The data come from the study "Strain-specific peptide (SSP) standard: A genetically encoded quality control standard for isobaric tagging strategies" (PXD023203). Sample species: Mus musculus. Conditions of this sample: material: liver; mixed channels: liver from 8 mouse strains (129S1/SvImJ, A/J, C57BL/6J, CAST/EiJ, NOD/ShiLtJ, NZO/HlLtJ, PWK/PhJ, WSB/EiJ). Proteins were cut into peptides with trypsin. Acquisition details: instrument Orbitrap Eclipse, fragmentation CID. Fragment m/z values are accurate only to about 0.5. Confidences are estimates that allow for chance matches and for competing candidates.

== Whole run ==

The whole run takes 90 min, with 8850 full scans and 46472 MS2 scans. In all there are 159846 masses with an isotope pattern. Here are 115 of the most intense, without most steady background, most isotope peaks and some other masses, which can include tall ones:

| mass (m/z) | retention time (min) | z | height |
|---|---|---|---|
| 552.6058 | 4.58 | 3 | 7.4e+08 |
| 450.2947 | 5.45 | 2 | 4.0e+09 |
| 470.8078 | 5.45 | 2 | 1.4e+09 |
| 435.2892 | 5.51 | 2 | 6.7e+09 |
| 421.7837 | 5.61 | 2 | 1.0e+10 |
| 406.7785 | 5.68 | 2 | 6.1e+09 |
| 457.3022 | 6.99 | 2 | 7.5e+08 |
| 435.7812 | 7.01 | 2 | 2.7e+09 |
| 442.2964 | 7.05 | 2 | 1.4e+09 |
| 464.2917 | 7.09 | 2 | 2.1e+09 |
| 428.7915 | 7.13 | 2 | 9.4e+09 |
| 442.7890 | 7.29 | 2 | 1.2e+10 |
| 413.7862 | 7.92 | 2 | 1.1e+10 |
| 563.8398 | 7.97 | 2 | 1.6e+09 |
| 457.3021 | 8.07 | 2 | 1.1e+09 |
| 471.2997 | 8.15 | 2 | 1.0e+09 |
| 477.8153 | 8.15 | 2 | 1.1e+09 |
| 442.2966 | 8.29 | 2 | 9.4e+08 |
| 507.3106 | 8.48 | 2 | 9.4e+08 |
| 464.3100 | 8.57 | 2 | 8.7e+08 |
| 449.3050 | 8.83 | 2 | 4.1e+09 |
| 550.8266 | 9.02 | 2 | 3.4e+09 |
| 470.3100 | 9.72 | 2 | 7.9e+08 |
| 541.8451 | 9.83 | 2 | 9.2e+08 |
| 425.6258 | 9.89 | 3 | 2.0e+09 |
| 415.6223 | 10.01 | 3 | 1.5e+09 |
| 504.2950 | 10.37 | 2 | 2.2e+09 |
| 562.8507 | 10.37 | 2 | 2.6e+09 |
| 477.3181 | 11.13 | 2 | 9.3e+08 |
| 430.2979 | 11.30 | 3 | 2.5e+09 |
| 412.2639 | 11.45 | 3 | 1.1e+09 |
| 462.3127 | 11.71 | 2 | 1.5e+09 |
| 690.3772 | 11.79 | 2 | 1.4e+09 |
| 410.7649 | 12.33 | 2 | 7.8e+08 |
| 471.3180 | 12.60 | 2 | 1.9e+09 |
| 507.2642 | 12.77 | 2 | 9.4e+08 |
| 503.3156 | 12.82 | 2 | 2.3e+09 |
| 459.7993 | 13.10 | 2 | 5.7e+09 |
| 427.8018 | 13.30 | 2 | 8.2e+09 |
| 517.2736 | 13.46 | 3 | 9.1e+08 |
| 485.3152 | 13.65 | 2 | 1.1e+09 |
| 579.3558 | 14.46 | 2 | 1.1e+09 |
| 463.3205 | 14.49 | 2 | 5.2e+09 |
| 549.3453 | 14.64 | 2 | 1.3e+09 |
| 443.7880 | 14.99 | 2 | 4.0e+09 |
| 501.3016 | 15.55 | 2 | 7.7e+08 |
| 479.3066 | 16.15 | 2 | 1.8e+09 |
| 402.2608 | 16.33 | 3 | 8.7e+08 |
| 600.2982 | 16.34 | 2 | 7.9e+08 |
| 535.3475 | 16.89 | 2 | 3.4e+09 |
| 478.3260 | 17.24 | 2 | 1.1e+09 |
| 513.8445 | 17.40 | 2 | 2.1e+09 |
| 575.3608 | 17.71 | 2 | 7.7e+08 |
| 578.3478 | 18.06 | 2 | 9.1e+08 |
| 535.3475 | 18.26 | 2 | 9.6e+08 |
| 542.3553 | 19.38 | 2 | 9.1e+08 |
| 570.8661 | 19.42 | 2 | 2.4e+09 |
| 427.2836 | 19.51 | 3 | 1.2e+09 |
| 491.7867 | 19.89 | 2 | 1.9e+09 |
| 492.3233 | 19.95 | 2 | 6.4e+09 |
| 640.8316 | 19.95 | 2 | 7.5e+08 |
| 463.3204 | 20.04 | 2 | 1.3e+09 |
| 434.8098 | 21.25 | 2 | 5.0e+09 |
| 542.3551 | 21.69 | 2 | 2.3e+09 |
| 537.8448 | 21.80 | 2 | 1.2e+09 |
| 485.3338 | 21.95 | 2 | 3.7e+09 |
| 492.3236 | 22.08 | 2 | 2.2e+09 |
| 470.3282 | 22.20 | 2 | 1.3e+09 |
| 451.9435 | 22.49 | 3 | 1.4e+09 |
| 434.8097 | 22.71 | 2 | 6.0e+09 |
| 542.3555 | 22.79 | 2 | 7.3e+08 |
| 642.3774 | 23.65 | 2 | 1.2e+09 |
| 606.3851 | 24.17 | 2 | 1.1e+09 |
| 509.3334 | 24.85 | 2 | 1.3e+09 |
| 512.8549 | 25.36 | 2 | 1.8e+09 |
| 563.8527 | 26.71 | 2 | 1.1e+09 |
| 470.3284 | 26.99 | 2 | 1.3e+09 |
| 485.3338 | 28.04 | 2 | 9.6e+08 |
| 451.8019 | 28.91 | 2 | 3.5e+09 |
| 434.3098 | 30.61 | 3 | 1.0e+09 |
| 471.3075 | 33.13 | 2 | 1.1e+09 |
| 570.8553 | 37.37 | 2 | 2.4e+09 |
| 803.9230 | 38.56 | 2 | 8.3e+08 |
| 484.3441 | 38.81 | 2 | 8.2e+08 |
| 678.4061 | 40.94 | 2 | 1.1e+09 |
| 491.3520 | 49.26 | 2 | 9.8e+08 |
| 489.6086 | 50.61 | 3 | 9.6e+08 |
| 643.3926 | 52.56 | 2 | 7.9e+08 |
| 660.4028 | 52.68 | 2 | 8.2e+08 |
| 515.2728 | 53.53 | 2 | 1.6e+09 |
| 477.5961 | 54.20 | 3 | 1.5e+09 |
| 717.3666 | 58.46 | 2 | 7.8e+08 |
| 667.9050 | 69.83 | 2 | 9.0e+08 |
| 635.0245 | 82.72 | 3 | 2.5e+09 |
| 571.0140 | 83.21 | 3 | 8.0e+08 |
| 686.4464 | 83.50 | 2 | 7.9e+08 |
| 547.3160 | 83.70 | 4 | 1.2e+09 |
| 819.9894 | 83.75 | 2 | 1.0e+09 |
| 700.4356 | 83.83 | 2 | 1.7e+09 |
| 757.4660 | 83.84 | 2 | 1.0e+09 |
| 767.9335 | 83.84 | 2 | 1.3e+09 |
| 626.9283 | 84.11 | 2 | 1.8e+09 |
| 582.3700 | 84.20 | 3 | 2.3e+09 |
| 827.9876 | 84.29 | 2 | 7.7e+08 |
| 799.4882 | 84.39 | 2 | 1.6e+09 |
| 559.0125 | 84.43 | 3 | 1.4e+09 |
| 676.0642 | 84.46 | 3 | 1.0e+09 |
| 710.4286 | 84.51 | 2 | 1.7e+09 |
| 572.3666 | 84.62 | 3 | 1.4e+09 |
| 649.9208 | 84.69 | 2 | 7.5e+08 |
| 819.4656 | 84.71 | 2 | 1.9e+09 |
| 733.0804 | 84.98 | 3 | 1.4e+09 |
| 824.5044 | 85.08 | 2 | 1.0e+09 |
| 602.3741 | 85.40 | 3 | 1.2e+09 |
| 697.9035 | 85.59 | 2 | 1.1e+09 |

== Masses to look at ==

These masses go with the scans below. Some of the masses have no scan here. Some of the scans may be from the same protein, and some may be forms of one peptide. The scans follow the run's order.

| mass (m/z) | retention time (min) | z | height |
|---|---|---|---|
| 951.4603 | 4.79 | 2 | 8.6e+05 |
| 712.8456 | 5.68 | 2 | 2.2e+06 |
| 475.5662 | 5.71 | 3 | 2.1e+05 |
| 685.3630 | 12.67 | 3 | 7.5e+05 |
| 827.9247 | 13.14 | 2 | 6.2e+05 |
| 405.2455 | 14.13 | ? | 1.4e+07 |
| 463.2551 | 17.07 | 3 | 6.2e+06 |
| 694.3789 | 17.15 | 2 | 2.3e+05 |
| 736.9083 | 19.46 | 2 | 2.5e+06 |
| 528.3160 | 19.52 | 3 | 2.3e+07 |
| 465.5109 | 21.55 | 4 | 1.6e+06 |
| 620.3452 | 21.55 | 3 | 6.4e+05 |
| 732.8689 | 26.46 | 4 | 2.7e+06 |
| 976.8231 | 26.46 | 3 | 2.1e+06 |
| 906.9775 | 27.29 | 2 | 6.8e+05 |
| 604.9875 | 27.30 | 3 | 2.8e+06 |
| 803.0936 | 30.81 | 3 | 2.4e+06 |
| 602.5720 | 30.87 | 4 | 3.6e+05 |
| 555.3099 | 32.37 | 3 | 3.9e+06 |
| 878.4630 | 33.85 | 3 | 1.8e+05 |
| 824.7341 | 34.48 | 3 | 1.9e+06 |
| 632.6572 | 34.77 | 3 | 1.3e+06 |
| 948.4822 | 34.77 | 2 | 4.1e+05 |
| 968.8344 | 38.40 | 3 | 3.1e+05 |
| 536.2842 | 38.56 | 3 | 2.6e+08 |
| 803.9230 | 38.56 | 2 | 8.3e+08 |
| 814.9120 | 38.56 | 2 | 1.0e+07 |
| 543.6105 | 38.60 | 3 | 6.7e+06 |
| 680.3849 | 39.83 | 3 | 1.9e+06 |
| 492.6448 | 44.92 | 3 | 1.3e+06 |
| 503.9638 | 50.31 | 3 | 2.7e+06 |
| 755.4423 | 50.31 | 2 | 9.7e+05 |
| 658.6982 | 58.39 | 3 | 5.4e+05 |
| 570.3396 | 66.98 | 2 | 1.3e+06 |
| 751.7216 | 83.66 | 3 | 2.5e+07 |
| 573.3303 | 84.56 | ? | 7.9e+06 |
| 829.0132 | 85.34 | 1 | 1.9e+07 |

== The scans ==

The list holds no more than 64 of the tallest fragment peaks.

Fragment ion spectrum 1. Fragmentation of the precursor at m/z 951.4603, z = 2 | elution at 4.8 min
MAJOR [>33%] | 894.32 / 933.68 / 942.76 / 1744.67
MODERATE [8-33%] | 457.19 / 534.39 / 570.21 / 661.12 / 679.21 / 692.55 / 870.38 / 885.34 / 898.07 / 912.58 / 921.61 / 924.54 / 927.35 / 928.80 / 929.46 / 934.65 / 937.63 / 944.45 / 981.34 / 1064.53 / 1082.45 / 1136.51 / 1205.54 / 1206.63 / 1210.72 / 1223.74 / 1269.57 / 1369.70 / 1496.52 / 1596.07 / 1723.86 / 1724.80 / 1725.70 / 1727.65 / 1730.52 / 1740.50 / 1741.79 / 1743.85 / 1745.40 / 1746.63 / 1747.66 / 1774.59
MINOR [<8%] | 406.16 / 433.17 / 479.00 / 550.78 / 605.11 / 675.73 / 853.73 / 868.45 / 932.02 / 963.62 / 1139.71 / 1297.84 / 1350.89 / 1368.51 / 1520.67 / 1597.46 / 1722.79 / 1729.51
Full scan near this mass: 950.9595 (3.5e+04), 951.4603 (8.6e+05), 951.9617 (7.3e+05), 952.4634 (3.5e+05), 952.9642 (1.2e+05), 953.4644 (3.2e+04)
Ion assignments:
y4: 433.17
y5 +T: 534.39
y7 +SA: 692.55
y10 +TGA: 921.61
y12 +SQ: 1136.51
y13 +S: 1223.74
b1 +[TMTpro]-T: 406.16
b6: 853.73
b8 +QT: 1082.45
b9 +G: 1139.71
b10 +A: 1210.72
b11 +S: 1297.84
y13-NH3: 1206.63
b7-H2O: 963.62
b8-H2O: 1064.53
b12-H2O: 1350.89
parent-H2O 2+: 942.76
Best match: [TMTpro]-TGSESSQTGASATSGRN (very high)
From: Eukaryotic translation initiation factor 4B (Eif4b, Q8BGD9)

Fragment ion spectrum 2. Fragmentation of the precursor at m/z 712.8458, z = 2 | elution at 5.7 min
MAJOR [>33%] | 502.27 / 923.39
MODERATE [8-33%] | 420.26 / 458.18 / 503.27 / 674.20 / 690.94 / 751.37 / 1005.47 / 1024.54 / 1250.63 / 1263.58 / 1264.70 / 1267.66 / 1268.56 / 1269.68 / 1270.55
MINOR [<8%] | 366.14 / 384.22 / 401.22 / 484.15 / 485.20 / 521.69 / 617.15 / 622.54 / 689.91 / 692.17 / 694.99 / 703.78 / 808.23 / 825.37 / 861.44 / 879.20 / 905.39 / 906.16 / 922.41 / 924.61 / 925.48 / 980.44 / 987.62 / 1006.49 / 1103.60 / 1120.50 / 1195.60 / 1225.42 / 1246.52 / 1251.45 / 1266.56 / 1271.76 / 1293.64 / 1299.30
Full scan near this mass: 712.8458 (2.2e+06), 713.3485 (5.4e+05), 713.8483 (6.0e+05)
Ion assignments:
y3 +PER: 401.22
y4 +T: 502.27
y6 +GD: 674.20
y9 +TTE: 1005.47
b1 +[TMTpro]-D: 420.26
b4 +TTE: 751.37
b6 +GD: 923.39
b7 +T: 1024.54
b9 +PE: 1250.63
y3-NH3: 384.22
y4-NH3: 485.20
b6-H2O: 905.39
parent-H2O 2+: 703.78
b9 isotope: 1251.45
Best match: [TMTpro]-DTTEGDTPER (very high)
From: Bile salt export pump (Abcb11, Q9QY30)

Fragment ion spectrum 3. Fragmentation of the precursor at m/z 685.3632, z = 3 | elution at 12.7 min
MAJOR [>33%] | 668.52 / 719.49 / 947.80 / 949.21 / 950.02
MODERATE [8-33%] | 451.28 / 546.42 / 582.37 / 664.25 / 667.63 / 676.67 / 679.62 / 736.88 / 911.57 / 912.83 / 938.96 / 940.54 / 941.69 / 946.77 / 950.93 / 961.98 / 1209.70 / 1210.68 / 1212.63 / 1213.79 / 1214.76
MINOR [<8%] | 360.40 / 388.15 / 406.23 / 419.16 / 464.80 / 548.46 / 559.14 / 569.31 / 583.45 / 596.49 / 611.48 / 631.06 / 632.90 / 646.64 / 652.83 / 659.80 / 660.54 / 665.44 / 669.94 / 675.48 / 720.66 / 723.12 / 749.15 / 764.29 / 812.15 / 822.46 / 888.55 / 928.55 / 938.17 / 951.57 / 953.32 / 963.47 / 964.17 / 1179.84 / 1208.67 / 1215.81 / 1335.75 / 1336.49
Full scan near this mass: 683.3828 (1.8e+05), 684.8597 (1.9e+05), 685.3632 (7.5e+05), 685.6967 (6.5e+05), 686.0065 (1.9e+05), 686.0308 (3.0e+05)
Ion assignments:
y1 +K[TMTpro]: 451.28
y2 +M: 582.37
y3 +H: 719.49
y3 2+: 360.40
y5 +ED: 963.47
y8 2+ +PQY: 676.67
b5: 928.55
b5 2+: 464.80
b6 2+ +Y: 546.42
b8 +ED: 1335.75
b8 2+: 668.52
b9 2+ +H: 736.88
a3: 675.48
parent-H2O 3+: 679.62
y2 isotope: 583.45
y3 isotope: 720.66
Best match: [TMTpro]-NRQPQYEDHMK[TMTpro] (very high)
From: Cytochrome P450 2A12 (Cyp2a12, P56593)

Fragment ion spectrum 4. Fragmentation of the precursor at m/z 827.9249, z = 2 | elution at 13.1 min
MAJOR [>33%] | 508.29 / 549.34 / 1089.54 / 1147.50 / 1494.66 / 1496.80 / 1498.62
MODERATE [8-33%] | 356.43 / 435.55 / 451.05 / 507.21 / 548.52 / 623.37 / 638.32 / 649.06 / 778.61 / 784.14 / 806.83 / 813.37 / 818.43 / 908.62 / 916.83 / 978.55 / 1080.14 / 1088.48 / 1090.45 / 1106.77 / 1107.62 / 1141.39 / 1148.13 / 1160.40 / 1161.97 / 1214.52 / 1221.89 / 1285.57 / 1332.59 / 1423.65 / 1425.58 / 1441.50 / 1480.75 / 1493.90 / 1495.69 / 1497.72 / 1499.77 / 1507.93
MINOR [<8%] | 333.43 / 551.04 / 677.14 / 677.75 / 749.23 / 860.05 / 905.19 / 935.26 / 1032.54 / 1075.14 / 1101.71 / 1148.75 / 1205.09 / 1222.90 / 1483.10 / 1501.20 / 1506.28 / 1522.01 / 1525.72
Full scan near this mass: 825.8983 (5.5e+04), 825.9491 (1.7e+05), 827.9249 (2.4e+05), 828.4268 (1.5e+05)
Ion assignments:
y2 +GK[TMTpro]: 508.29
y3 +D: 623.37
y6 +PEE: 978.55
y7 +Q: 1106.77
b2 +[TMTpro]-ED: 549.34
b3 +Q: 677.14
b6 +PEE: 1032.54
b7 +D: 1147.50
y7-NH3: 1089.54
y7-NH3 isotope: 1090.45
y7 isotope: 1107.62
Best match: [TMTpro]-EDQPEEDGK[TMTpro] (very high)
From: High mobility group nucleosome-binding domain-containing protein 5 (Hmgn5, Q9JL35)

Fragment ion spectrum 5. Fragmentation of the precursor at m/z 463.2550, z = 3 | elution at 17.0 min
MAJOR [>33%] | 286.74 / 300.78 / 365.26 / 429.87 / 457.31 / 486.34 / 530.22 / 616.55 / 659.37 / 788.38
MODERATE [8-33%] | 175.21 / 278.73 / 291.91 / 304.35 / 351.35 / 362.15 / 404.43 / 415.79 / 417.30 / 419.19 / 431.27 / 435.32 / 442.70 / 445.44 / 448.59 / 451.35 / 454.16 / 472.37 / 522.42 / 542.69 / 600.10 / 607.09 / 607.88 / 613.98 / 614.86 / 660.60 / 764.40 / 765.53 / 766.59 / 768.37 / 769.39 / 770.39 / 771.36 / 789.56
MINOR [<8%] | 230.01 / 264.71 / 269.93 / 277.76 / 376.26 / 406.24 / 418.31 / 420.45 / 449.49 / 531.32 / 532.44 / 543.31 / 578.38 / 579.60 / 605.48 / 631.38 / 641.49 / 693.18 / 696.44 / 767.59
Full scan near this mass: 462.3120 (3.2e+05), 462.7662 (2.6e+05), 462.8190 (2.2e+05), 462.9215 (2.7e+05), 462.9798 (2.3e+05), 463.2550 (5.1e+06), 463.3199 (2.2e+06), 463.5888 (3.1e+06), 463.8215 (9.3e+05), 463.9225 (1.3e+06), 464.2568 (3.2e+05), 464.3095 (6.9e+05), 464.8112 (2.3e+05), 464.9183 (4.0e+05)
Ion assignments:
y1 +R: 175.21
y3 +LE: 417.30
y4 +L: 530.22
y5 +E: 659.37
y6 +E: 788.38
b1 +[TMTpro]-G: 362.15
b3 2+ +TH: 300.78
b4 2+ +E: 365.26
b5 2+ +E: 429.87
b6 2+ +L: 486.34
b7 2+ +L: 542.69
a2: 435.32
parent-H2O 3+: 457.31
y3 isotope: 418.31
y4 isotope: 531.32
y6 isotope: 789.56
Best match: [TMTpro]-GTHEELLER (very high)
From: Bile salt export pump (Abcb11, Q9QY30)

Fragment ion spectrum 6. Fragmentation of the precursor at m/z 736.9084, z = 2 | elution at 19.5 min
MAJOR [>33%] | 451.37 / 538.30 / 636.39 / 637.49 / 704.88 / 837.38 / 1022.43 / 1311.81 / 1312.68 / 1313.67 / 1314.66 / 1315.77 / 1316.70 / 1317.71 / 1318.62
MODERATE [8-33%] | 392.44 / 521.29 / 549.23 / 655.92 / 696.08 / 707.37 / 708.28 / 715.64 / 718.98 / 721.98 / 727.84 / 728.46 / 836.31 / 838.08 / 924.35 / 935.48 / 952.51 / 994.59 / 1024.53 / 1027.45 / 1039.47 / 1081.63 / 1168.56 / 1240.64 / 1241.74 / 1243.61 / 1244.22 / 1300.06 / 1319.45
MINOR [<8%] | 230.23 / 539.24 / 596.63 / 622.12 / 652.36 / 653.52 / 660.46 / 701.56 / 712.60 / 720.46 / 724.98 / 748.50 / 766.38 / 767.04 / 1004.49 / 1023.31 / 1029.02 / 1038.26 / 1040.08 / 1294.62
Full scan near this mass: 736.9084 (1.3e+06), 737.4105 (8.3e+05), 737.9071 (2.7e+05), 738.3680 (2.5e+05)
Ion assignments:
y1 +K[TMTpro]: 451.37
y2 +S: 538.30
y4 +EV: 766.38
y5 +A: 837.38
y6 +D: 952.51
y7 +E: 1081.63
b1 +[TMTpro]-S: 392.44
b2 +E: 521.29
b3 +D: 636.39
b4 +A: 707.37
b5 +E: 836.31
b6 +V: 935.48
b7 +S: 1022.43
y4-H2O: 748.50
b7-H2O: 1004.49
a7: 994.59
parent-H2O 2+: 727.84
y2 isotope: 539.24
b4 isotope: 708.28
b7 isotope: 1023.31
Best match: [TMTpro]-SEDAEVSK[TMTpro] (very high)
From: High mobility group nucleosome-binding domain-containing protein 5 (Hmgn5, Q9JL35)

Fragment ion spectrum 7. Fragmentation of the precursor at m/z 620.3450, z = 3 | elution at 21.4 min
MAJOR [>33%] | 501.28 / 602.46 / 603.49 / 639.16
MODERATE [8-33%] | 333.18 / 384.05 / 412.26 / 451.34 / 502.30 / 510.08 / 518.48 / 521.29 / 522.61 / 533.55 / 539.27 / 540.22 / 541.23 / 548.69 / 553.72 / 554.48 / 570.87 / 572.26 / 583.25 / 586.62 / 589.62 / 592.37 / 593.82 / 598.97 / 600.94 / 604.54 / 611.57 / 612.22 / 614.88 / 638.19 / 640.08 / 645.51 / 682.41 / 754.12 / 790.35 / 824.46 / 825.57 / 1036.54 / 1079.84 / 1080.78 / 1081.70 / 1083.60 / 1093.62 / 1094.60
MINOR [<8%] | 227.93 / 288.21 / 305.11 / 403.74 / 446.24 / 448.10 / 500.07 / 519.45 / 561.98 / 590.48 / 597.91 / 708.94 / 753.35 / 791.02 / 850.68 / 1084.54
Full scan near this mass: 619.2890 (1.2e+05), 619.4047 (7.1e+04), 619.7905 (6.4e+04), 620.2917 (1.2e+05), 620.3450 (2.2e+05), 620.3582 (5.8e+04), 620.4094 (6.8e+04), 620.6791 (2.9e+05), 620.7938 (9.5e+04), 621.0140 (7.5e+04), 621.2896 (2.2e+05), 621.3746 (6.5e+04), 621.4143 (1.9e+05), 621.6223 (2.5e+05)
Ion assignments:
y2 +IR: 288.21
y5 +TGH: 583.25
y6 +V: 682.41
y7 +A: 753.35
y8 +A: 824.46
y10 +PD: 1036.54
y11 +G: 1093.62
y12 2+ +Q: 611.57
b2 +[TMTpro]-PV: 501.28
b5 2+ +HQG: 412.26
b7 2+ +PD: 518.48
b8 2+ +A: 553.72
b9 2+ +A: 589.62
b10 2+ +V: 639.16
y12-H2O 2+: 602.46
b12-H2O 2+: 708.94
b2 isotope: 502.30
Best match: [TMTpro]-PVHQGPDAAVTGHIR (very high)
From: Coatomer subunit beta (Copb1, Q9JIF7)

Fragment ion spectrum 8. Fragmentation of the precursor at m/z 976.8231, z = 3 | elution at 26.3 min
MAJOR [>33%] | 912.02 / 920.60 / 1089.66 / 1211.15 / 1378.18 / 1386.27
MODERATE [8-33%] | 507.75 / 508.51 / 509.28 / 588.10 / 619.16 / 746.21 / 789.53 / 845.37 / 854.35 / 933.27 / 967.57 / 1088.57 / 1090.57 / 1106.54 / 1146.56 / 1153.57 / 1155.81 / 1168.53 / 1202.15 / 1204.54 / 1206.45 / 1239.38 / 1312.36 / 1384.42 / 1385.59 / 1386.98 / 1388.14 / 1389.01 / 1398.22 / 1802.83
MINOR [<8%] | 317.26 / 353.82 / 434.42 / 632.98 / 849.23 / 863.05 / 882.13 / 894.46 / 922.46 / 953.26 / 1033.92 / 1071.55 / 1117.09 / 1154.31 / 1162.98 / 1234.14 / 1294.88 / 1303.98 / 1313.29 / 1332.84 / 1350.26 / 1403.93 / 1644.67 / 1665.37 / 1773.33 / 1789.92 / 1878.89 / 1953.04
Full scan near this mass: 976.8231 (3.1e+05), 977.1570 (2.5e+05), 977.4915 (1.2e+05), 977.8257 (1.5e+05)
Ion assignments:
y2 +GK[TMTpro]: 508.51
y7: 1106.54
y11 2+: 920.60
y15 2+: 1155.81
b3 +[TMTpro]-EGQ: 619.16
b5 +PE: 845.37
b8 +EDG: 1146.56
b10 2+ +K[TMTpro]E: 854.35
b11 2+ +D: 912.02
b15 2+: 1153.57
b16 2+ +D: 1211.15
y7-H2O: 1088.57
y8-NH3: 1204.54
b7-H2O: 1071.55
b16-H2O 2+: 1202.15
y17-H2O 2+ or b17 2+: 1239.38
Best match: [TMTpro]-EGQPEEDGK[TMTpro]EDQPEEDGK[TMTpro] (very high)
From: High mobility group nucleosome-binding domain-containing protein 5 (Hmgn5, Q9JL35)

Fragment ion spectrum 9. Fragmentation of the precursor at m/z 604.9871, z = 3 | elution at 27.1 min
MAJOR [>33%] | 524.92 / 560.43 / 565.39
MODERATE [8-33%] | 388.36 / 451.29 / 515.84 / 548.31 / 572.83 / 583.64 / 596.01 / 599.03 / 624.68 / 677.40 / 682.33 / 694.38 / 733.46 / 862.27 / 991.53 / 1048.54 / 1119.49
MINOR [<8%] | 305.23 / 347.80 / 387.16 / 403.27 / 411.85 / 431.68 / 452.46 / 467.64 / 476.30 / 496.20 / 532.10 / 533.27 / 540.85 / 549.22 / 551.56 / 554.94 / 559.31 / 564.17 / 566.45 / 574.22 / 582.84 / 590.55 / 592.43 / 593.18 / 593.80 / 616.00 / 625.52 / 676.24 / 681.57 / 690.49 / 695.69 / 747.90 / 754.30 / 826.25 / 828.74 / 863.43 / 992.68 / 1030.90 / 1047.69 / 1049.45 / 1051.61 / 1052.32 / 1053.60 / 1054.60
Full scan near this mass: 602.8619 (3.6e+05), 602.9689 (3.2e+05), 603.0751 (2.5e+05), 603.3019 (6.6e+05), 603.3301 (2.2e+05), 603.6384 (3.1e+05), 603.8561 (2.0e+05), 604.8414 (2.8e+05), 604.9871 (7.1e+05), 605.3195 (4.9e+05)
Ion assignments:
y1 +K[TMTpro]: 451.29
y2 +N: 565.39
y3 +E: 694.38
y5 2+ +GA: 411.85
y6 2+ +E: 476.30
y7 2+ +E: 540.85
b2 +[TMTpro]-VE: 533.27
b4 +AE: 733.46
b6 +EE: 991.53
b7 +G: 1048.54
b7 2+: 524.92
b8 +A: 1119.49
b8 2+: 560.43
b9 2+ +E: 624.68
y2-NH3: 548.31
y3-NH3: 677.40
b7-H2O 2+: 515.84
parent-H2O 3+: 599.03
y1 isotope: 452.46
y2-NH3 isotope: 549.22
y2 isotope: 566.45
b6 isotope: 992.68
b7 isotope: 1049.45
Best match: [TMTpro]-VEAEEEGAENK[TMTpro] (very high)
From: High mobility group nucleosome-binding domain-containing protein 5 (Hmgn5, Q9JL35)

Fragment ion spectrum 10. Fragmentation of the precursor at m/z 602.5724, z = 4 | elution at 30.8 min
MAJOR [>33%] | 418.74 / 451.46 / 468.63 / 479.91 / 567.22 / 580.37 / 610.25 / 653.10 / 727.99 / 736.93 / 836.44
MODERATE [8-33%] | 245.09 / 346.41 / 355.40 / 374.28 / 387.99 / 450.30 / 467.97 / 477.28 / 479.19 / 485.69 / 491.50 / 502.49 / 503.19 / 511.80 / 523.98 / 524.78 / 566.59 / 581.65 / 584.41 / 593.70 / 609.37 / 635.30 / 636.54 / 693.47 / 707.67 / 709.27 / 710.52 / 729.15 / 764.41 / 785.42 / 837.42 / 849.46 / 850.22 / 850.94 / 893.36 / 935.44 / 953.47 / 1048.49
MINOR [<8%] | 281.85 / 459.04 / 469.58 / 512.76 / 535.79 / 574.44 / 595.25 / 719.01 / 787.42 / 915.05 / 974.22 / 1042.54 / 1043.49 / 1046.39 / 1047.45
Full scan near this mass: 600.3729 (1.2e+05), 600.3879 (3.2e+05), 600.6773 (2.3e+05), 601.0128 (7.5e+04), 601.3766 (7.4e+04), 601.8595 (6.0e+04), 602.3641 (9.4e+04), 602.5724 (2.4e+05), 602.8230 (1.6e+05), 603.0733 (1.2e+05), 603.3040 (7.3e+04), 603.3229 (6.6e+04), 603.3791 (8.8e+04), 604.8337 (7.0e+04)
Ion assignments:
y1 +K[TMTpro]: 451.46
y2 +E: 580.37
y3 +E: 709.27
y3 2+: 355.40
y5 +DE: 953.47
y5 2+: 477.28
y6 2+ +K[TMTpro]: 693.47
y7 2+ +S: 736.93
y8 3+ +V: 524.78
y9 2+ +E: 850.94
b5: 836.44
b5 2+: 418.74
b6 2+ +V: 468.63
b7 2+ +S: 511.80
b8 2+ +K[TMTpro]: 727.99
b9 2+ +D: 785.42
b10 2+ +E: 850.22
b8-H2O 2+: 719.01
b6 or y5-H2O: 935.44
b5 isotope: 837.42
Best match: [TMTpro]-SEDAEVSK[TMTpro]DEEEK[TMTpro] (very high)
From: High mobility group nucleosome-binding domain-containing protein 5 (Hmgn5, Q9JL35)

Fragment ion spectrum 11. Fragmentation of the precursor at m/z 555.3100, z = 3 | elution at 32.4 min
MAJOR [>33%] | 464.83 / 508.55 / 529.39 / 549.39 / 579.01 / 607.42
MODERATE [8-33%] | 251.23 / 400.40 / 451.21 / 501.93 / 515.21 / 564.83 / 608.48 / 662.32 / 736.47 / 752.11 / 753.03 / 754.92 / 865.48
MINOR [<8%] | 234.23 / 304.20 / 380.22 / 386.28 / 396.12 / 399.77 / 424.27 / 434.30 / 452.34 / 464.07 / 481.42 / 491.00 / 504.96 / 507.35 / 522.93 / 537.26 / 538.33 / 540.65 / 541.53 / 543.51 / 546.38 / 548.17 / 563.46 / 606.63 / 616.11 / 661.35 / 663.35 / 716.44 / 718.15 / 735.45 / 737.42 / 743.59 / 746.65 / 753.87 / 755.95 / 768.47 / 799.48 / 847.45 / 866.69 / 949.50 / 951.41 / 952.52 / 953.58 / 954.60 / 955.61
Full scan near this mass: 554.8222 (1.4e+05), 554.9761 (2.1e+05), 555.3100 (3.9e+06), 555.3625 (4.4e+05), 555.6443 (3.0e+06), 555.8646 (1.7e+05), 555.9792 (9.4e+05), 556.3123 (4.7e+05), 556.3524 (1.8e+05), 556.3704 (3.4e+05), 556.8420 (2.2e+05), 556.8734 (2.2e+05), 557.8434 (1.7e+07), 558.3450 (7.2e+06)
Ion assignments:
y1 +K[TMTpro]: 451.21
y2 +G: 508.55
y3 +V: 607.42
y4 +E: 736.47
y5 +E: 865.48
y6 2+ +H: 501.93
b3 +[TMTpro]-EDL: 662.32
b4 +H: 799.48
b4 2+: 400.40
b5 2+ +E: 464.83
b6 2+ +E: 529.39
b7 2+ +V: 579.01
y5-H2O: 847.45
y5-H2O 2+: 424.27
y1 isotope: 452.34
y3 isotope: 608.48
b3 isotope: 663.35
y4 isotope: 737.42
Best match: [TMTpro]-EDLHEEVGK[TMTpro] (very high)
From: High mobility group nucleosome-binding domain-containing protein 5 (Hmgn5, Q9JL35)

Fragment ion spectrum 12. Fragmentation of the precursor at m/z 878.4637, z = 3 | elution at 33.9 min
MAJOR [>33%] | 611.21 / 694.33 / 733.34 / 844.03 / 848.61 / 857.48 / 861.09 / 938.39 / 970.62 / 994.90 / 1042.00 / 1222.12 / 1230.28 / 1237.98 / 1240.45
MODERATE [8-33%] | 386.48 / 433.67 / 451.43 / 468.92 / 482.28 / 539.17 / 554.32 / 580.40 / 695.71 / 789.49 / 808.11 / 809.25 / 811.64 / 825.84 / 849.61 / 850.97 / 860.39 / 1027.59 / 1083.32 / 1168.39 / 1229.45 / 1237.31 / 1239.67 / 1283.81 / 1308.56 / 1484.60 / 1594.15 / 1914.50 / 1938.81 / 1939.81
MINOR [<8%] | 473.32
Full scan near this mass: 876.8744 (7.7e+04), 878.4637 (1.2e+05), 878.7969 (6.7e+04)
Ion assignments:
y1 +K[TMTpro]: 451.43
y2 +E: 580.40
y4 +GG: 694.33
y5 +D: 809.25
y6 +E: 938.39
y8 +TE: 1168.39
b2 2+ +[TMTpro]-K[TMTpro]E: 433.67
b4 2+ +QI: 554.32
b5 2+ +N: 611.21
b7 2+ +ED: 733.34
b9 2+ +TE: 848.61
b11 2+ +ED: 970.62
b13 2+ +GG: 1027.59
y12-H2O 2+ or y12-NH3 2+: 811.64
b14-H2O 2+ or b14-NH3 2+: 1083.32
Best match: [TMTpro]-K[TMTpro]EQINEDTEEDGGEK[TMTpro] (very high)
From: High mobility group nucleosome-binding domain-containing protein 5 (Hmgn5, Q9JL35)

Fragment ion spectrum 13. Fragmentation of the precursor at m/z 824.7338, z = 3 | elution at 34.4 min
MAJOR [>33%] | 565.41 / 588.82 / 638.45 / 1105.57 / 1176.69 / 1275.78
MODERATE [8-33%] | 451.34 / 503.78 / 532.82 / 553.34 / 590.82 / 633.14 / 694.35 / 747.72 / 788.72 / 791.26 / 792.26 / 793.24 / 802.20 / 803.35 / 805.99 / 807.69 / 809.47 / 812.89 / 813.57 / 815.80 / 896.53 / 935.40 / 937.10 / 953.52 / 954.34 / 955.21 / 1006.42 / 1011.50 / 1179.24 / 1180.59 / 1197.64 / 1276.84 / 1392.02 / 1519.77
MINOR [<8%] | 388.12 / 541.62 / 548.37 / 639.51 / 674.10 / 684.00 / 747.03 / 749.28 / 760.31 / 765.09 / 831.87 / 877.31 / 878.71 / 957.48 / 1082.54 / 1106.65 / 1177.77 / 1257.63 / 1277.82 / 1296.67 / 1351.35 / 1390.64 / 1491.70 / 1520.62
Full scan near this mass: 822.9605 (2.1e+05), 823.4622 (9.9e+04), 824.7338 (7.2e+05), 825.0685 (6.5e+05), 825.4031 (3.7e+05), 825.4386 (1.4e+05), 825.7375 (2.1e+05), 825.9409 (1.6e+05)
Ion assignments:
y1 +K[TMTpro]: 451.34
y2 +N: 565.41
y3 +E: 694.35
y4 +D: 809.47
y5 +S: 896.53
y6 +G: 953.52
y7 +E: 1082.54
y8 +D: 1197.64
y9 +V: 1296.67
b4: 749.28
b6 +QE: 1006.42
b6 2+: 503.78
b7 +V: 1105.57
b7 2+: 553.34
b8 +A: 1176.69
b8 2+: 588.82
b9 +V: 1275.78
b9 2+: 638.45
b10 +D: 1390.64
b11 +E: 1519.77
b11 2+: 760.31
y2-NH3: 548.37
y8-NH3: 1180.59
b9-H2O: 1257.63
b7 isotope: 1106.65
b8 isotope: 1177.77
b9 isotope: 1276.84
b11 isotope: 1520.62
Best match: [TMTpro]-EEGEQEVAVDEGSDENK[TMTpro] (very high)
From: High mobility group nucleosome-binding domain-containing protein 5 (Hmgn5, Q9JL35)

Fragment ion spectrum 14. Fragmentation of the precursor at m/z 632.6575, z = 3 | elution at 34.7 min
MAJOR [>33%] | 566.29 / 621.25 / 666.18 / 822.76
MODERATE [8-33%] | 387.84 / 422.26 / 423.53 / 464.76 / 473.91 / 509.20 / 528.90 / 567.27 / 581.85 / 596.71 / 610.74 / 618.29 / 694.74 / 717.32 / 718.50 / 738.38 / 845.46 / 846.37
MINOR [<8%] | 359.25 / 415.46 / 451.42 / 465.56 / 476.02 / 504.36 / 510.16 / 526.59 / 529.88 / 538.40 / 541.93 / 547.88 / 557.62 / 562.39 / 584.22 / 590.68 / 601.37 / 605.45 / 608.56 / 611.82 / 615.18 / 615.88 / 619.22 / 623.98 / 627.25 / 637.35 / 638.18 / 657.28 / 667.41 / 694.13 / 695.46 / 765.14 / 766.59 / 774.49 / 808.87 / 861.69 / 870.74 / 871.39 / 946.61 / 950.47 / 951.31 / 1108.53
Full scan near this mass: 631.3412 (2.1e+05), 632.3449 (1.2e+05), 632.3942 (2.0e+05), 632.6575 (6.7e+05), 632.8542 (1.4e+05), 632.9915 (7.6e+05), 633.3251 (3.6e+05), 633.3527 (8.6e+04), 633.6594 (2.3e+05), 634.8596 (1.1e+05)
Ion assignments:
y3 +C[Carbamidomethyl]SR: 422.26
y4 +S: 509.20
y6 +AG: 637.35
y9 +QGQ: 950.47
b3 +[TMTpro]-VDV: 618.29
b4 +V: 717.32
b5 +G: 774.49
b5 2+: 387.84
b6 +A: 845.46
b7 +T: 946.61
b7 2+: 473.91
b11 2+: 666.18
b12 2+ +G: 694.74
b8-H2O 2+: 528.90
b10-H2O 2+: 621.25
y5 or b9 2+: 566.29
y4 isotope: 510.16
b4 isotope: 718.50
Best match: [TMTpro]-VDVVGATQGQAGSC[Carbamidomethyl]SR (very high)
From: Eukaryotic translation initiation factor 4B (Eif4b, Q8BGD9)

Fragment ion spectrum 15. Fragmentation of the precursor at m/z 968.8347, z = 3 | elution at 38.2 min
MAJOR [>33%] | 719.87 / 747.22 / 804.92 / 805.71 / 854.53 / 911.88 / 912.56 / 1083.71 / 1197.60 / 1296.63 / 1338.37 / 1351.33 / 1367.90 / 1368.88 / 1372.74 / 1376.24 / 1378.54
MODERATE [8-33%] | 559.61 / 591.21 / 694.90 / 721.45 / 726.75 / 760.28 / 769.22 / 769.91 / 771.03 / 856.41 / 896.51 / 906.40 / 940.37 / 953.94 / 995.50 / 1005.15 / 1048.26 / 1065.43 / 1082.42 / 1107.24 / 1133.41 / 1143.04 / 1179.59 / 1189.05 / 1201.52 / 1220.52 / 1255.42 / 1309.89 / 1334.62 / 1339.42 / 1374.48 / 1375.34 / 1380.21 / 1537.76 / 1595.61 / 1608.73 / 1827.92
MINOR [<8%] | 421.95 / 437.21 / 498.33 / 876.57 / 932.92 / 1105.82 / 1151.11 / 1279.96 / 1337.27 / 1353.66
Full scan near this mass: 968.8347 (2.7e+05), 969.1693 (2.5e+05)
Relative to scan 13, the neutral mass is about 432.30 Da heavier. Recurring here: that scan's y5, y7, y8 and y9. Moved by the same mass, divided by the ion's charge: scan 13's b6 2+ to 719.87 (b7 2+ here), b7 to 1537.76 (b8 here), b7 2+ to 769.91 (b8 2+ here), b8 to 1608.73 (b9 here), b8 2+ to 804.92 (b9 2+ here).
Ion assignments:
y5: 896.51
y7 +EG: 1082.42
y8 +D: 1197.60
y9 +V: 1296.63
y10 +A: 1367.90
y12 +EV: 1595.61
b3 +[TMTpro]-K[TMTpro]EE: 995.50
b3 2+: 498.33
b5 2+ +GE: 591.21
b6 +Q: 1309.89
b7 2+ +E: 719.87
b8 +V: 1537.76
b8 2+: 769.91
b9 +A: 1608.73
b9 2+: 804.92
b10 2+ +V: 854.53
b11 2+ +D: 911.88
b13 2+ +EG: 1005.15
b15 2+ +SD: 1105.82
y7-NH3: 1065.43
y8-H2O: 1179.59
y10 isotope: 1368.88
Best match: [TMTpro]-K[TMTpro]EEGEQEVAVDEGSDENK[TMTpro] (very high)
From: High mobility group nucleosome-binding domain-containing protein 5 (Hmgn5, Q9JL35)

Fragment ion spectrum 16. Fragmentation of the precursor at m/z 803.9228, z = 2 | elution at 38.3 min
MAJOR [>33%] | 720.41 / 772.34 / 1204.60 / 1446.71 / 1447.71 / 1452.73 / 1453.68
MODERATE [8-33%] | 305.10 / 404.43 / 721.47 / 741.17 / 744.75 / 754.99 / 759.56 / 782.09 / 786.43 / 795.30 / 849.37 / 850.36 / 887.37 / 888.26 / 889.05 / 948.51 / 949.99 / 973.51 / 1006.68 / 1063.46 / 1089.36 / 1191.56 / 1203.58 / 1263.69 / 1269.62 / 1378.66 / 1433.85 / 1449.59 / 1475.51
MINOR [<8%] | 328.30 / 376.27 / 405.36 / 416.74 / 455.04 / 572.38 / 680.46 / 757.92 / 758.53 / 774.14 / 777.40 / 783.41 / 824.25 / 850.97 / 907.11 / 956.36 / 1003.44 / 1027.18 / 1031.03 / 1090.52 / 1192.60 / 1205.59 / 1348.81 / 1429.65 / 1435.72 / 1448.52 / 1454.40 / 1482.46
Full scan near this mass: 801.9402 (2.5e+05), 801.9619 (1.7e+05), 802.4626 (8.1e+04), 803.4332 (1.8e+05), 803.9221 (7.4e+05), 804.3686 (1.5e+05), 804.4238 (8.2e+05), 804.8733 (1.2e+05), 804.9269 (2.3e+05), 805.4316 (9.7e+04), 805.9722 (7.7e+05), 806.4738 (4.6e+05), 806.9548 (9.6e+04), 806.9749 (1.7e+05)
Ion assignments:
y8: 758.53
y9 +E: 887.37
y11 +SD: 1089.36
y12 +N: 1203.58
b1 +[TMTpro]-V: 404.43
b4 +NSD: 720.41
b5 +E: 849.37
b6 +V: 948.51
b9 +GGE: 1191.56
y3-NH3: 328.30
a1: 376.27
b4 isotope: 721.47
y11 isotope: 1090.52
b9 isotope: 1192.60
Best match: [TMTpro]-VNSDEVGGEALGR (very high)
From: Hemoglobin subunit beta-1 (Hbb-b1, P02088) (or a close relative)

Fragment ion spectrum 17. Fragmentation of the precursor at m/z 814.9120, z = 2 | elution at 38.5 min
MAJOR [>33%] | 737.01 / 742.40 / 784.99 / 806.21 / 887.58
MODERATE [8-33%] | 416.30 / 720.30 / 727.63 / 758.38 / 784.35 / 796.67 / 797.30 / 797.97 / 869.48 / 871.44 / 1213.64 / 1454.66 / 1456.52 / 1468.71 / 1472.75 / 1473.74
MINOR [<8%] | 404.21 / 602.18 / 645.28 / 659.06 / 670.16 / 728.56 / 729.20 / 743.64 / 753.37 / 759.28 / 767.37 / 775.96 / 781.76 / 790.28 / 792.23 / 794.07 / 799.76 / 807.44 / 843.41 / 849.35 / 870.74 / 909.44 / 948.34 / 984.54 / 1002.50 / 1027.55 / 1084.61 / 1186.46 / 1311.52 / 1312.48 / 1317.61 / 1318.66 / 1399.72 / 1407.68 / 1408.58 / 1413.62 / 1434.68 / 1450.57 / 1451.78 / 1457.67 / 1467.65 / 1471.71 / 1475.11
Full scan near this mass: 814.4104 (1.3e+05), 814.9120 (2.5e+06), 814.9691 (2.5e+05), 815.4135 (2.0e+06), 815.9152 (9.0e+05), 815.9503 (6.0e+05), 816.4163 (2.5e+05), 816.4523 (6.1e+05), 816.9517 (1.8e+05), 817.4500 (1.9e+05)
Relative to scan 16, the neutral mass is about 21.98 Da heavier. Recurring here: that scan's b1, y8 and y9. Moved by the same mass: that scan's b4 to 742.40, b5 to 871.44, b9 to 1213.64.
Ion assignments:
y4: 416.30
y8: 758.38
y9 +E: 887.58
b1 +[TMTpro]-V: 404.21
b4 +NSD[Cation:Na]: 742.40
b5 +E: 871.44
b7 +VG: 1027.55
b8 +G: 1084.61
b9 +E: 1213.64
b12 +ALG: 1454.66
y9-H2O: 869.48
a5: 843.41
parent-H2O 2+: 806.21
y8 isotope: 759.28
Best match: [TMTpro]-VNSDEVGGEALGR plus a sodium ion in place of a proton (+21.982 Da), site not determined (high)
From: Hemoglobin subunit beta-1 (Hbb-b1, P02088) (or a close relative)

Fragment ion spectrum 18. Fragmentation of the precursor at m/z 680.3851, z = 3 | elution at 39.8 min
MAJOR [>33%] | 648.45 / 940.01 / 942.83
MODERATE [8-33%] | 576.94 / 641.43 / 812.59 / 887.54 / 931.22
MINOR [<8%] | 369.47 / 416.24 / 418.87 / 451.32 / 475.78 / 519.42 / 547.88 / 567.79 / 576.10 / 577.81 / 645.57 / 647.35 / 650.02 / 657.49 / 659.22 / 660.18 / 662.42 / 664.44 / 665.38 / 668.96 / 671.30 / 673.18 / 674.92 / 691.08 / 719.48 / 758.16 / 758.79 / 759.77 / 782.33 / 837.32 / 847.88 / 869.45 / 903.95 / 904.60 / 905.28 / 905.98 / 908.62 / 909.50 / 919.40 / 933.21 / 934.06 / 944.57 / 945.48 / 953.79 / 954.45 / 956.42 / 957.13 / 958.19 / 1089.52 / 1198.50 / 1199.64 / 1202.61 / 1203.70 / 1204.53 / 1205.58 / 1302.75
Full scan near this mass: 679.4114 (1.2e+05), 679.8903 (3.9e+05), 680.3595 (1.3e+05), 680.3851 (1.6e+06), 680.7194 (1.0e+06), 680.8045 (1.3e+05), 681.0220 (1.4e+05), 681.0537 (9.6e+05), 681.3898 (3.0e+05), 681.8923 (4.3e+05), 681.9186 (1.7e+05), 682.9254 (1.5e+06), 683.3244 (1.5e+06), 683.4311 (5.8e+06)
Compared with scan 16, this peptide measures about 432.30 Da heavier. The peaks in common include scan 16's y9, y11 and y12.
Ion assignments:
y4: 416.24
y9: 887.54
y11 +SD: 1089.52
y12 +N: 1203.70
y13 +V: 1302.75
b5 2+: 576.94
b7 2+ +EV: 691.08
b8 2+ +G: 719.48
b10 2+ +GE: 812.59
b12 2+ +AL: 904.60
b13 2+ +G: 933.21
b6 2+ or y7-H2O: 641.43
y12 isotope: 1204.53
Best match: [TMTpro]-K[TMTpro]VNSDEVGGEALGR (very high)
From: Hemoglobin subunit beta-1 (Hbb-b1, P02088) (or a close relative)

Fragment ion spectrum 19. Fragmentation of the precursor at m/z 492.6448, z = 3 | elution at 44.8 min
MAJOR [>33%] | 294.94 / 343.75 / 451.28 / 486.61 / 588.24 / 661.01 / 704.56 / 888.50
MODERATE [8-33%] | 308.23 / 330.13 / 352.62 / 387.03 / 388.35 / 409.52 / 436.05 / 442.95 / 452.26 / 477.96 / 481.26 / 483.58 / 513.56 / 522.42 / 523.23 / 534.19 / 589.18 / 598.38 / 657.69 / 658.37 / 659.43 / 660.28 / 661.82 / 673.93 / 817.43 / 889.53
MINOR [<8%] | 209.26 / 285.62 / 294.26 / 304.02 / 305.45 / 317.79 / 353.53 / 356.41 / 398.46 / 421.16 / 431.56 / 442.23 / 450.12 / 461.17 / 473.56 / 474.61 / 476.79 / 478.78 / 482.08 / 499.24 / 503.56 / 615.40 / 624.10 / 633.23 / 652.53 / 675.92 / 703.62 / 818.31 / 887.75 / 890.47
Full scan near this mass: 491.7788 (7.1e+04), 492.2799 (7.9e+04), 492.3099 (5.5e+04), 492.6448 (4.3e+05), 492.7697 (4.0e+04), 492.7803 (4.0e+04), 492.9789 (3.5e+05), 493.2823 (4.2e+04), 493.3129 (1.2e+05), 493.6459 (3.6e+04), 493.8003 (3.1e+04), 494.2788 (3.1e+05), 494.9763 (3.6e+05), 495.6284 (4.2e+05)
Ion assignments:
y1 +K[TMTpro]: 451.28
y2 +H: 588.24
y2 2+: 294.94
y3 +A: 659.43
y3 2+: 330.13
y4 2+ +L: 387.03
b2 +[TMTpro]-GV: 461.17
b5 2+ +ATA: 352.62
b6 +L: 817.43
b6 2+: 409.52
b7 +A: 888.50
b8 2+ +H: 513.56
b4-H2O 2+: 308.23
b5-H2O 2+: 343.75
parent-H2O 3+: 486.61
y1 isotope: 452.26
y2 isotope: 589.18
b6 isotope: 818.31
b7 isotope: 889.53
Best match: [TMTpro]-GVATALAHK[TMTpro] (very high)
From: Hemoglobin subunit beta-1 (Hbb-b1, P02088) (or a close relative)

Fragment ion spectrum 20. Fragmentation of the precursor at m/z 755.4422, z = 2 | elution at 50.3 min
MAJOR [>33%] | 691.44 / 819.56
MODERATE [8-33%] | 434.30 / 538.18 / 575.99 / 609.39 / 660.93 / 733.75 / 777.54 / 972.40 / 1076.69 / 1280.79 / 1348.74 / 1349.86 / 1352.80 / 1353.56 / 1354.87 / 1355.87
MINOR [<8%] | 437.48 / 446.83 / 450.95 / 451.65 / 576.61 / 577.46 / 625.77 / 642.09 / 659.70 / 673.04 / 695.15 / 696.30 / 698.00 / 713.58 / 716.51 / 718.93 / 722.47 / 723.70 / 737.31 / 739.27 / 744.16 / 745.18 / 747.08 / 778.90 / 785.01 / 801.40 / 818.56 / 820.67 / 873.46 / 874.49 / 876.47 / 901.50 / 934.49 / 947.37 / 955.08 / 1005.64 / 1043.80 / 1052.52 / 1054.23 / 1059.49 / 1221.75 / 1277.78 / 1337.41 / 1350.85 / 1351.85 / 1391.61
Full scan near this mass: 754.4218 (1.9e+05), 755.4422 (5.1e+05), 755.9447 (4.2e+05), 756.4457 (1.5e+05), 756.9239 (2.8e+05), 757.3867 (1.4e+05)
Ion assignments:
y2 +SK[TMTpro]: 538.18
y3 +A: 609.39
y4 +L: 722.47
y5 +P: 819.56
y6 +D: 934.49
y7 +A: 1005.64
y8 +A: 1076.69
b1 +[TMTpro]-E: 434.30
b4 +AAD: 691.44
b6 +PL: 901.50
b7 +A: 972.40
y5 isotope: 820.67
Best match: [TMTpro]-EAADPLASK[TMTpro] (very high)
From: Coatomer subunit beta (Copb1, Q9JIF7)

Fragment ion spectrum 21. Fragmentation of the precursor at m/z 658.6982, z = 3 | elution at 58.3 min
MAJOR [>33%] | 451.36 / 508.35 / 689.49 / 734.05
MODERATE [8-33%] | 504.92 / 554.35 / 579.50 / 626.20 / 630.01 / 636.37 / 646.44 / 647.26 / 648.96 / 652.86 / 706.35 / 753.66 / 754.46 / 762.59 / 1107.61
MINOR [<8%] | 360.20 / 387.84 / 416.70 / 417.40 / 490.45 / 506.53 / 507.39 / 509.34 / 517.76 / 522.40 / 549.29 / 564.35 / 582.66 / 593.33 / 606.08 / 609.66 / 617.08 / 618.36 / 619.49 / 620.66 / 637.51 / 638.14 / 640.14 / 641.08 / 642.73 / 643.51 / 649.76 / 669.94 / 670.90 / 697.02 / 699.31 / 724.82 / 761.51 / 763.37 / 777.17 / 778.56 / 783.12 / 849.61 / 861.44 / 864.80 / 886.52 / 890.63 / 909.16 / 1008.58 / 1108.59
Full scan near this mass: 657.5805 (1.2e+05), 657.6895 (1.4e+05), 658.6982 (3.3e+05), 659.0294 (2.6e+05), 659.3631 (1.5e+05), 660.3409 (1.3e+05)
Ion assignments:
y1 +K[TMTpro]: 451.36
y2 +G: 508.35
y3 +A: 579.50
y4 +G: 636.37
y11 2+: 643.51
b6: 861.44
b7 +F: 1008.58
b7 2+: 504.92
b8 +V: 1107.61
b8 2+: 554.35
b10 2+ +GS: 626.20
b11 2+ +S: 669.94
b13 2+ +GA: 734.05
b14 2+ +G: 762.59
y5-NH3: 706.35
b14-H2O 2+: 753.66
b4 or b12-H2O 2+: 689.49
parent-H2O 3+: 652.86
y2 isotope: 509.34
y4 isotope: 637.51
b8 isotope: 1108.59
Best match: [TMTpro]-PGETTAFVGSSGAGK[TMTpro] (very high)
From: Bile salt export pump (Abcb11, Q9QY30)

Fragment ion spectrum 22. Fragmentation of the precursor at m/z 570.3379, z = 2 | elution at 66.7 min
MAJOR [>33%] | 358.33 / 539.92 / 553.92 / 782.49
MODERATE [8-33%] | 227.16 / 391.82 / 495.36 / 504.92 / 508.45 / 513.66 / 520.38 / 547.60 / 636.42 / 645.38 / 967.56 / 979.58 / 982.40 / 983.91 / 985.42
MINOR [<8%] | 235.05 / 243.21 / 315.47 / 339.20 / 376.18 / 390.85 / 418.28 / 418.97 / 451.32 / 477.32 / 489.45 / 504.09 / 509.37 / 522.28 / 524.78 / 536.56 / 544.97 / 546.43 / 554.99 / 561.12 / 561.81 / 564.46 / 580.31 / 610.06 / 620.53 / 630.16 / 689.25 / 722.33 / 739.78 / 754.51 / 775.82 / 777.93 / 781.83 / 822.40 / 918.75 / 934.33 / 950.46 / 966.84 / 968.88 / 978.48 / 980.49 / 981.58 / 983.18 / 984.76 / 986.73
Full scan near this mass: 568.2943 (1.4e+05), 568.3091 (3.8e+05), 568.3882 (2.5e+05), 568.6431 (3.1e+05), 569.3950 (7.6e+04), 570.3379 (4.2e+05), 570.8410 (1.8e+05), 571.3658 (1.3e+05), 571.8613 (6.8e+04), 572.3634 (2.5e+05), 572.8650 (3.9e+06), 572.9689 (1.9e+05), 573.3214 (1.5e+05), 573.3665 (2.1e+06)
Ion assignments: none
Best match: unidentified

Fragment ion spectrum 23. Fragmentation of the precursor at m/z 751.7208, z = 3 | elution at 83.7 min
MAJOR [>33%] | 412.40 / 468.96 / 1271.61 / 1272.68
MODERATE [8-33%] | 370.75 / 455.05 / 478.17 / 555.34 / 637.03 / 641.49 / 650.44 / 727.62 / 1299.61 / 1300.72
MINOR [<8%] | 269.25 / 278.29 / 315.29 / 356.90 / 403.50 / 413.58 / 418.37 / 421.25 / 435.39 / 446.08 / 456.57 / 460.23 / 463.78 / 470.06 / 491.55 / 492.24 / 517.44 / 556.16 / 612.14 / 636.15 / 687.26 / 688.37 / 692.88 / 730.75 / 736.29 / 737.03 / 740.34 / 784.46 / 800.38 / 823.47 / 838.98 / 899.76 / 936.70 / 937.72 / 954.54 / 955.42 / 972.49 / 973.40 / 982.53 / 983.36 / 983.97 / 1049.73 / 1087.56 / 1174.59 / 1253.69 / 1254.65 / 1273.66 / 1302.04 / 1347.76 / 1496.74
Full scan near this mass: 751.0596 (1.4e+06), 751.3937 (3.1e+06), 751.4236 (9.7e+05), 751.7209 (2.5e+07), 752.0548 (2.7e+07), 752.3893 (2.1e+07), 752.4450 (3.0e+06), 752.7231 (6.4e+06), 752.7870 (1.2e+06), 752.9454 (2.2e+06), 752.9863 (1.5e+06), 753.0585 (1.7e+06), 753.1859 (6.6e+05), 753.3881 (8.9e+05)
Ion assignments:
y5: 687.26
y6 +I: 800.38
y8 +GD: 972.49
y9 +D: 1087.56
y10 +S: 1174.59
y11 +P: 1271.61
y12 2+ +I: 692.88
b1 +[TMTpro]-I: 418.37
b2 +H: 555.34
b2 2+: 278.29
b4 +GQ: 740.34
b4 2+: 370.75
b5 2+ +T[Formyl]: 435.39
b6 +I: 982.53
b9 2+ +PSD: 641.49
b11 2+ +GD: 727.62
y3-H2O: 421.25
y13-NH3: 1496.74
y8-NH3 2+ or y8-H2O 2+: 478.17
b2 isotope: 556.16
b6 isotope: 983.36
y11 isotope: 1272.68
Best match: [TMTpro]-IHGQT[Formyl]IPSDGDIFTYTR (high)
From: Aldehyde dehydrogenase 1A1 (Aldh1a1, P24549)

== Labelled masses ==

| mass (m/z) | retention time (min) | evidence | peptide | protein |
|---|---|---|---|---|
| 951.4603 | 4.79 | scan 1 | [TMTpro]-TGSESSQTGASATSGRN | Eif4b |
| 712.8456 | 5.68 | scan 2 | [TMTpro]-DTTEGDTPER | Abcb11 |
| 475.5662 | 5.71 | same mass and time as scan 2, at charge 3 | [TMTpro]-DTTEGDTPER | Abcb11 |
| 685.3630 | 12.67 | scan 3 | [TMTpro]-NRQPQYEDHMK[TMTpro] | Cyp2a12 |
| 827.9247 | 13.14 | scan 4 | [TMTpro]-EDQPEEDGK[TMTpro] | Hmgn5 |
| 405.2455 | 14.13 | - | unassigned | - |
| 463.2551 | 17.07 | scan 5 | [TMTpro]-GTHEELLER | Abcb11 |
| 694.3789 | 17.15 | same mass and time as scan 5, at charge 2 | [TMTpro]-GTHEELLER | Abcb11 |
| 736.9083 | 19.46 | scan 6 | [TMTpro]-SEDAEVSK[TMTpro] | Hmgn5 |
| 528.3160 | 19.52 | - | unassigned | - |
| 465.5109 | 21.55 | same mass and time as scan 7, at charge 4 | [TMTpro]-PVHQGPDAAVTGHIR | Copb1 |
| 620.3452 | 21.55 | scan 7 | [TMTpro]-PVHQGPDAAVTGHIR | Copb1 |
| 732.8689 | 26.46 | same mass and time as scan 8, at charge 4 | [TMTpro]-EGQPEEDGK[TMTpro]EDQPEEDGK[TMTpro] | Hmgn5 |
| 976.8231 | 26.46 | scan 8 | [TMTpro]-EGQPEEDGK[TMTpro]EDQPEEDGK[TMTpro] | Hmgn5 |
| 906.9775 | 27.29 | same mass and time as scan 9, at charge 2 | [TMTpro]-VEAEEEGAENK[TMTpro] | Hmgn5 |
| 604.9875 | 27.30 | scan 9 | [TMTpro]-VEAEEEGAENK[TMTpro] | Hmgn5 |
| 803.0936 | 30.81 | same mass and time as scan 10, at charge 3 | [TMTpro]-SEDAEVSK[TMTpro]DEEEK[TMTpro] | Hmgn5 |
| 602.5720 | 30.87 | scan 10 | [TMTpro]-SEDAEVSK[TMTpro]DEEEK[TMTpro] | Hmgn5 |
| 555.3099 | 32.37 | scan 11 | [TMTpro]-EDLHEEVGK[TMTpro] | Hmgn5 |
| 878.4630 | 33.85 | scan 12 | [TMTpro]-K[TMTpro]EQINEDTEEDGGEK[TMTpro] | Hmgn5 |
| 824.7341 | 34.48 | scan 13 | [TMTpro]-EEGEQEVAVDEGSDENK[TMTpro] | Hmgn5 |
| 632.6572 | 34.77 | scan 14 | [TMTpro]-VDVVGATQGQAGSC[Carbamidomethyl]SR | Eif4b |
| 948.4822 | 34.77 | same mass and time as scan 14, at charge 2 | [TMTpro]-VDVVGATQGQAGSC[Carbamidomethyl]SR | Eif4b |
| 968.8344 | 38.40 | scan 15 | [TMTpro]-K[TMTpro]EEGEQEVAVDEGSDENK[TMTpro] | Hmgn5 |
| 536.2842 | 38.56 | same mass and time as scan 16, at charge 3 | [TMTpro]-VNSDEVGGEALGR | Hbb-b1 (or a close relative) |
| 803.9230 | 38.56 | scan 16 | [TMTpro]-VNSDEVGGEALGR | Hbb-b1 (or a close relative) |
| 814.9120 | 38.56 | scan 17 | [TMTpro]-VNSDEVGGEALGR with a sodium ion in place of a proton (+21.982 Da); the site is not settled | Hbb-b1 (or a close relative) |
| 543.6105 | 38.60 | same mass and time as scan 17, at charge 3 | [TMTpro]-VNSDEVGGEALGR with a sodium ion in place of a proton (+21.982 Da); the site is not settled | Hbb-b1 (or a close relative) |
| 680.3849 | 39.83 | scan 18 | [TMTpro]-K[TMTpro]VNSDEVGGEALGR | Hbb-b1 (or a close relative) |
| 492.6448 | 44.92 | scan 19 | [TMTpro]-GVATALAHK[TMTpro] | Hbb-b1 (or a close relative) |
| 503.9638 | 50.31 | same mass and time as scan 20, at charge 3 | [TMTpro]-EAADPLASK[TMTpro] | Copb1 |
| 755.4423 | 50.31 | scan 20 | [TMTpro]-EAADPLASK[TMTpro] | Copb1 |
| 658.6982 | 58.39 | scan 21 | [TMTpro]-PGETTAFVGSSGAGK[TMTpro] | Abcb11 |
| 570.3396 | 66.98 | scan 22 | unassigned | - |
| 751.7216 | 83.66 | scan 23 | [TMTpro]-IHGQT[Formyl]IPSDGDIFTYTR | Aldh1a1 |
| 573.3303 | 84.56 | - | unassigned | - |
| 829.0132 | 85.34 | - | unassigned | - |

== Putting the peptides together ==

- Scans 1 and 14: 2 peptides of Eukaryotic translation initiation factor 4B (Eif4b, Q8BGD9). These scans cover residues 420-436 and 530-545 of its 611 residues.
- Scans 2, 5 and 21: 3 peptides of Bile salt export pump (Abcb11, Q9QY30). These scans cover residues 447-461, 638-646 and 673-682 of its 1321 residues.
- Scans 4, 6, 8, 9, 10, 11, 12, 13 and 15: 9 peptides of High mobility group nucleosome-binding domain-containing protein 5 (Hmgn5, Q9JL35). These scans cover residues 98-112, 167-179, 246-254, 309-326 and 363-391 of its 406 residues.
- Scans 7 and 20: 2 peptides of Coatomer subunit beta (Copb1, Q9JIF7). These scans cover residues 704-712 and 914-928 of its 953 residues.
- Scans 16, 17, 18 and 19: 3 peptides of Hemoglobin subunit beta-1 (Hbb-b1, P02088). These scans cover residues 18-31 and 137-145 of its 147 residues. 1 of the peptides could also come from a close relative.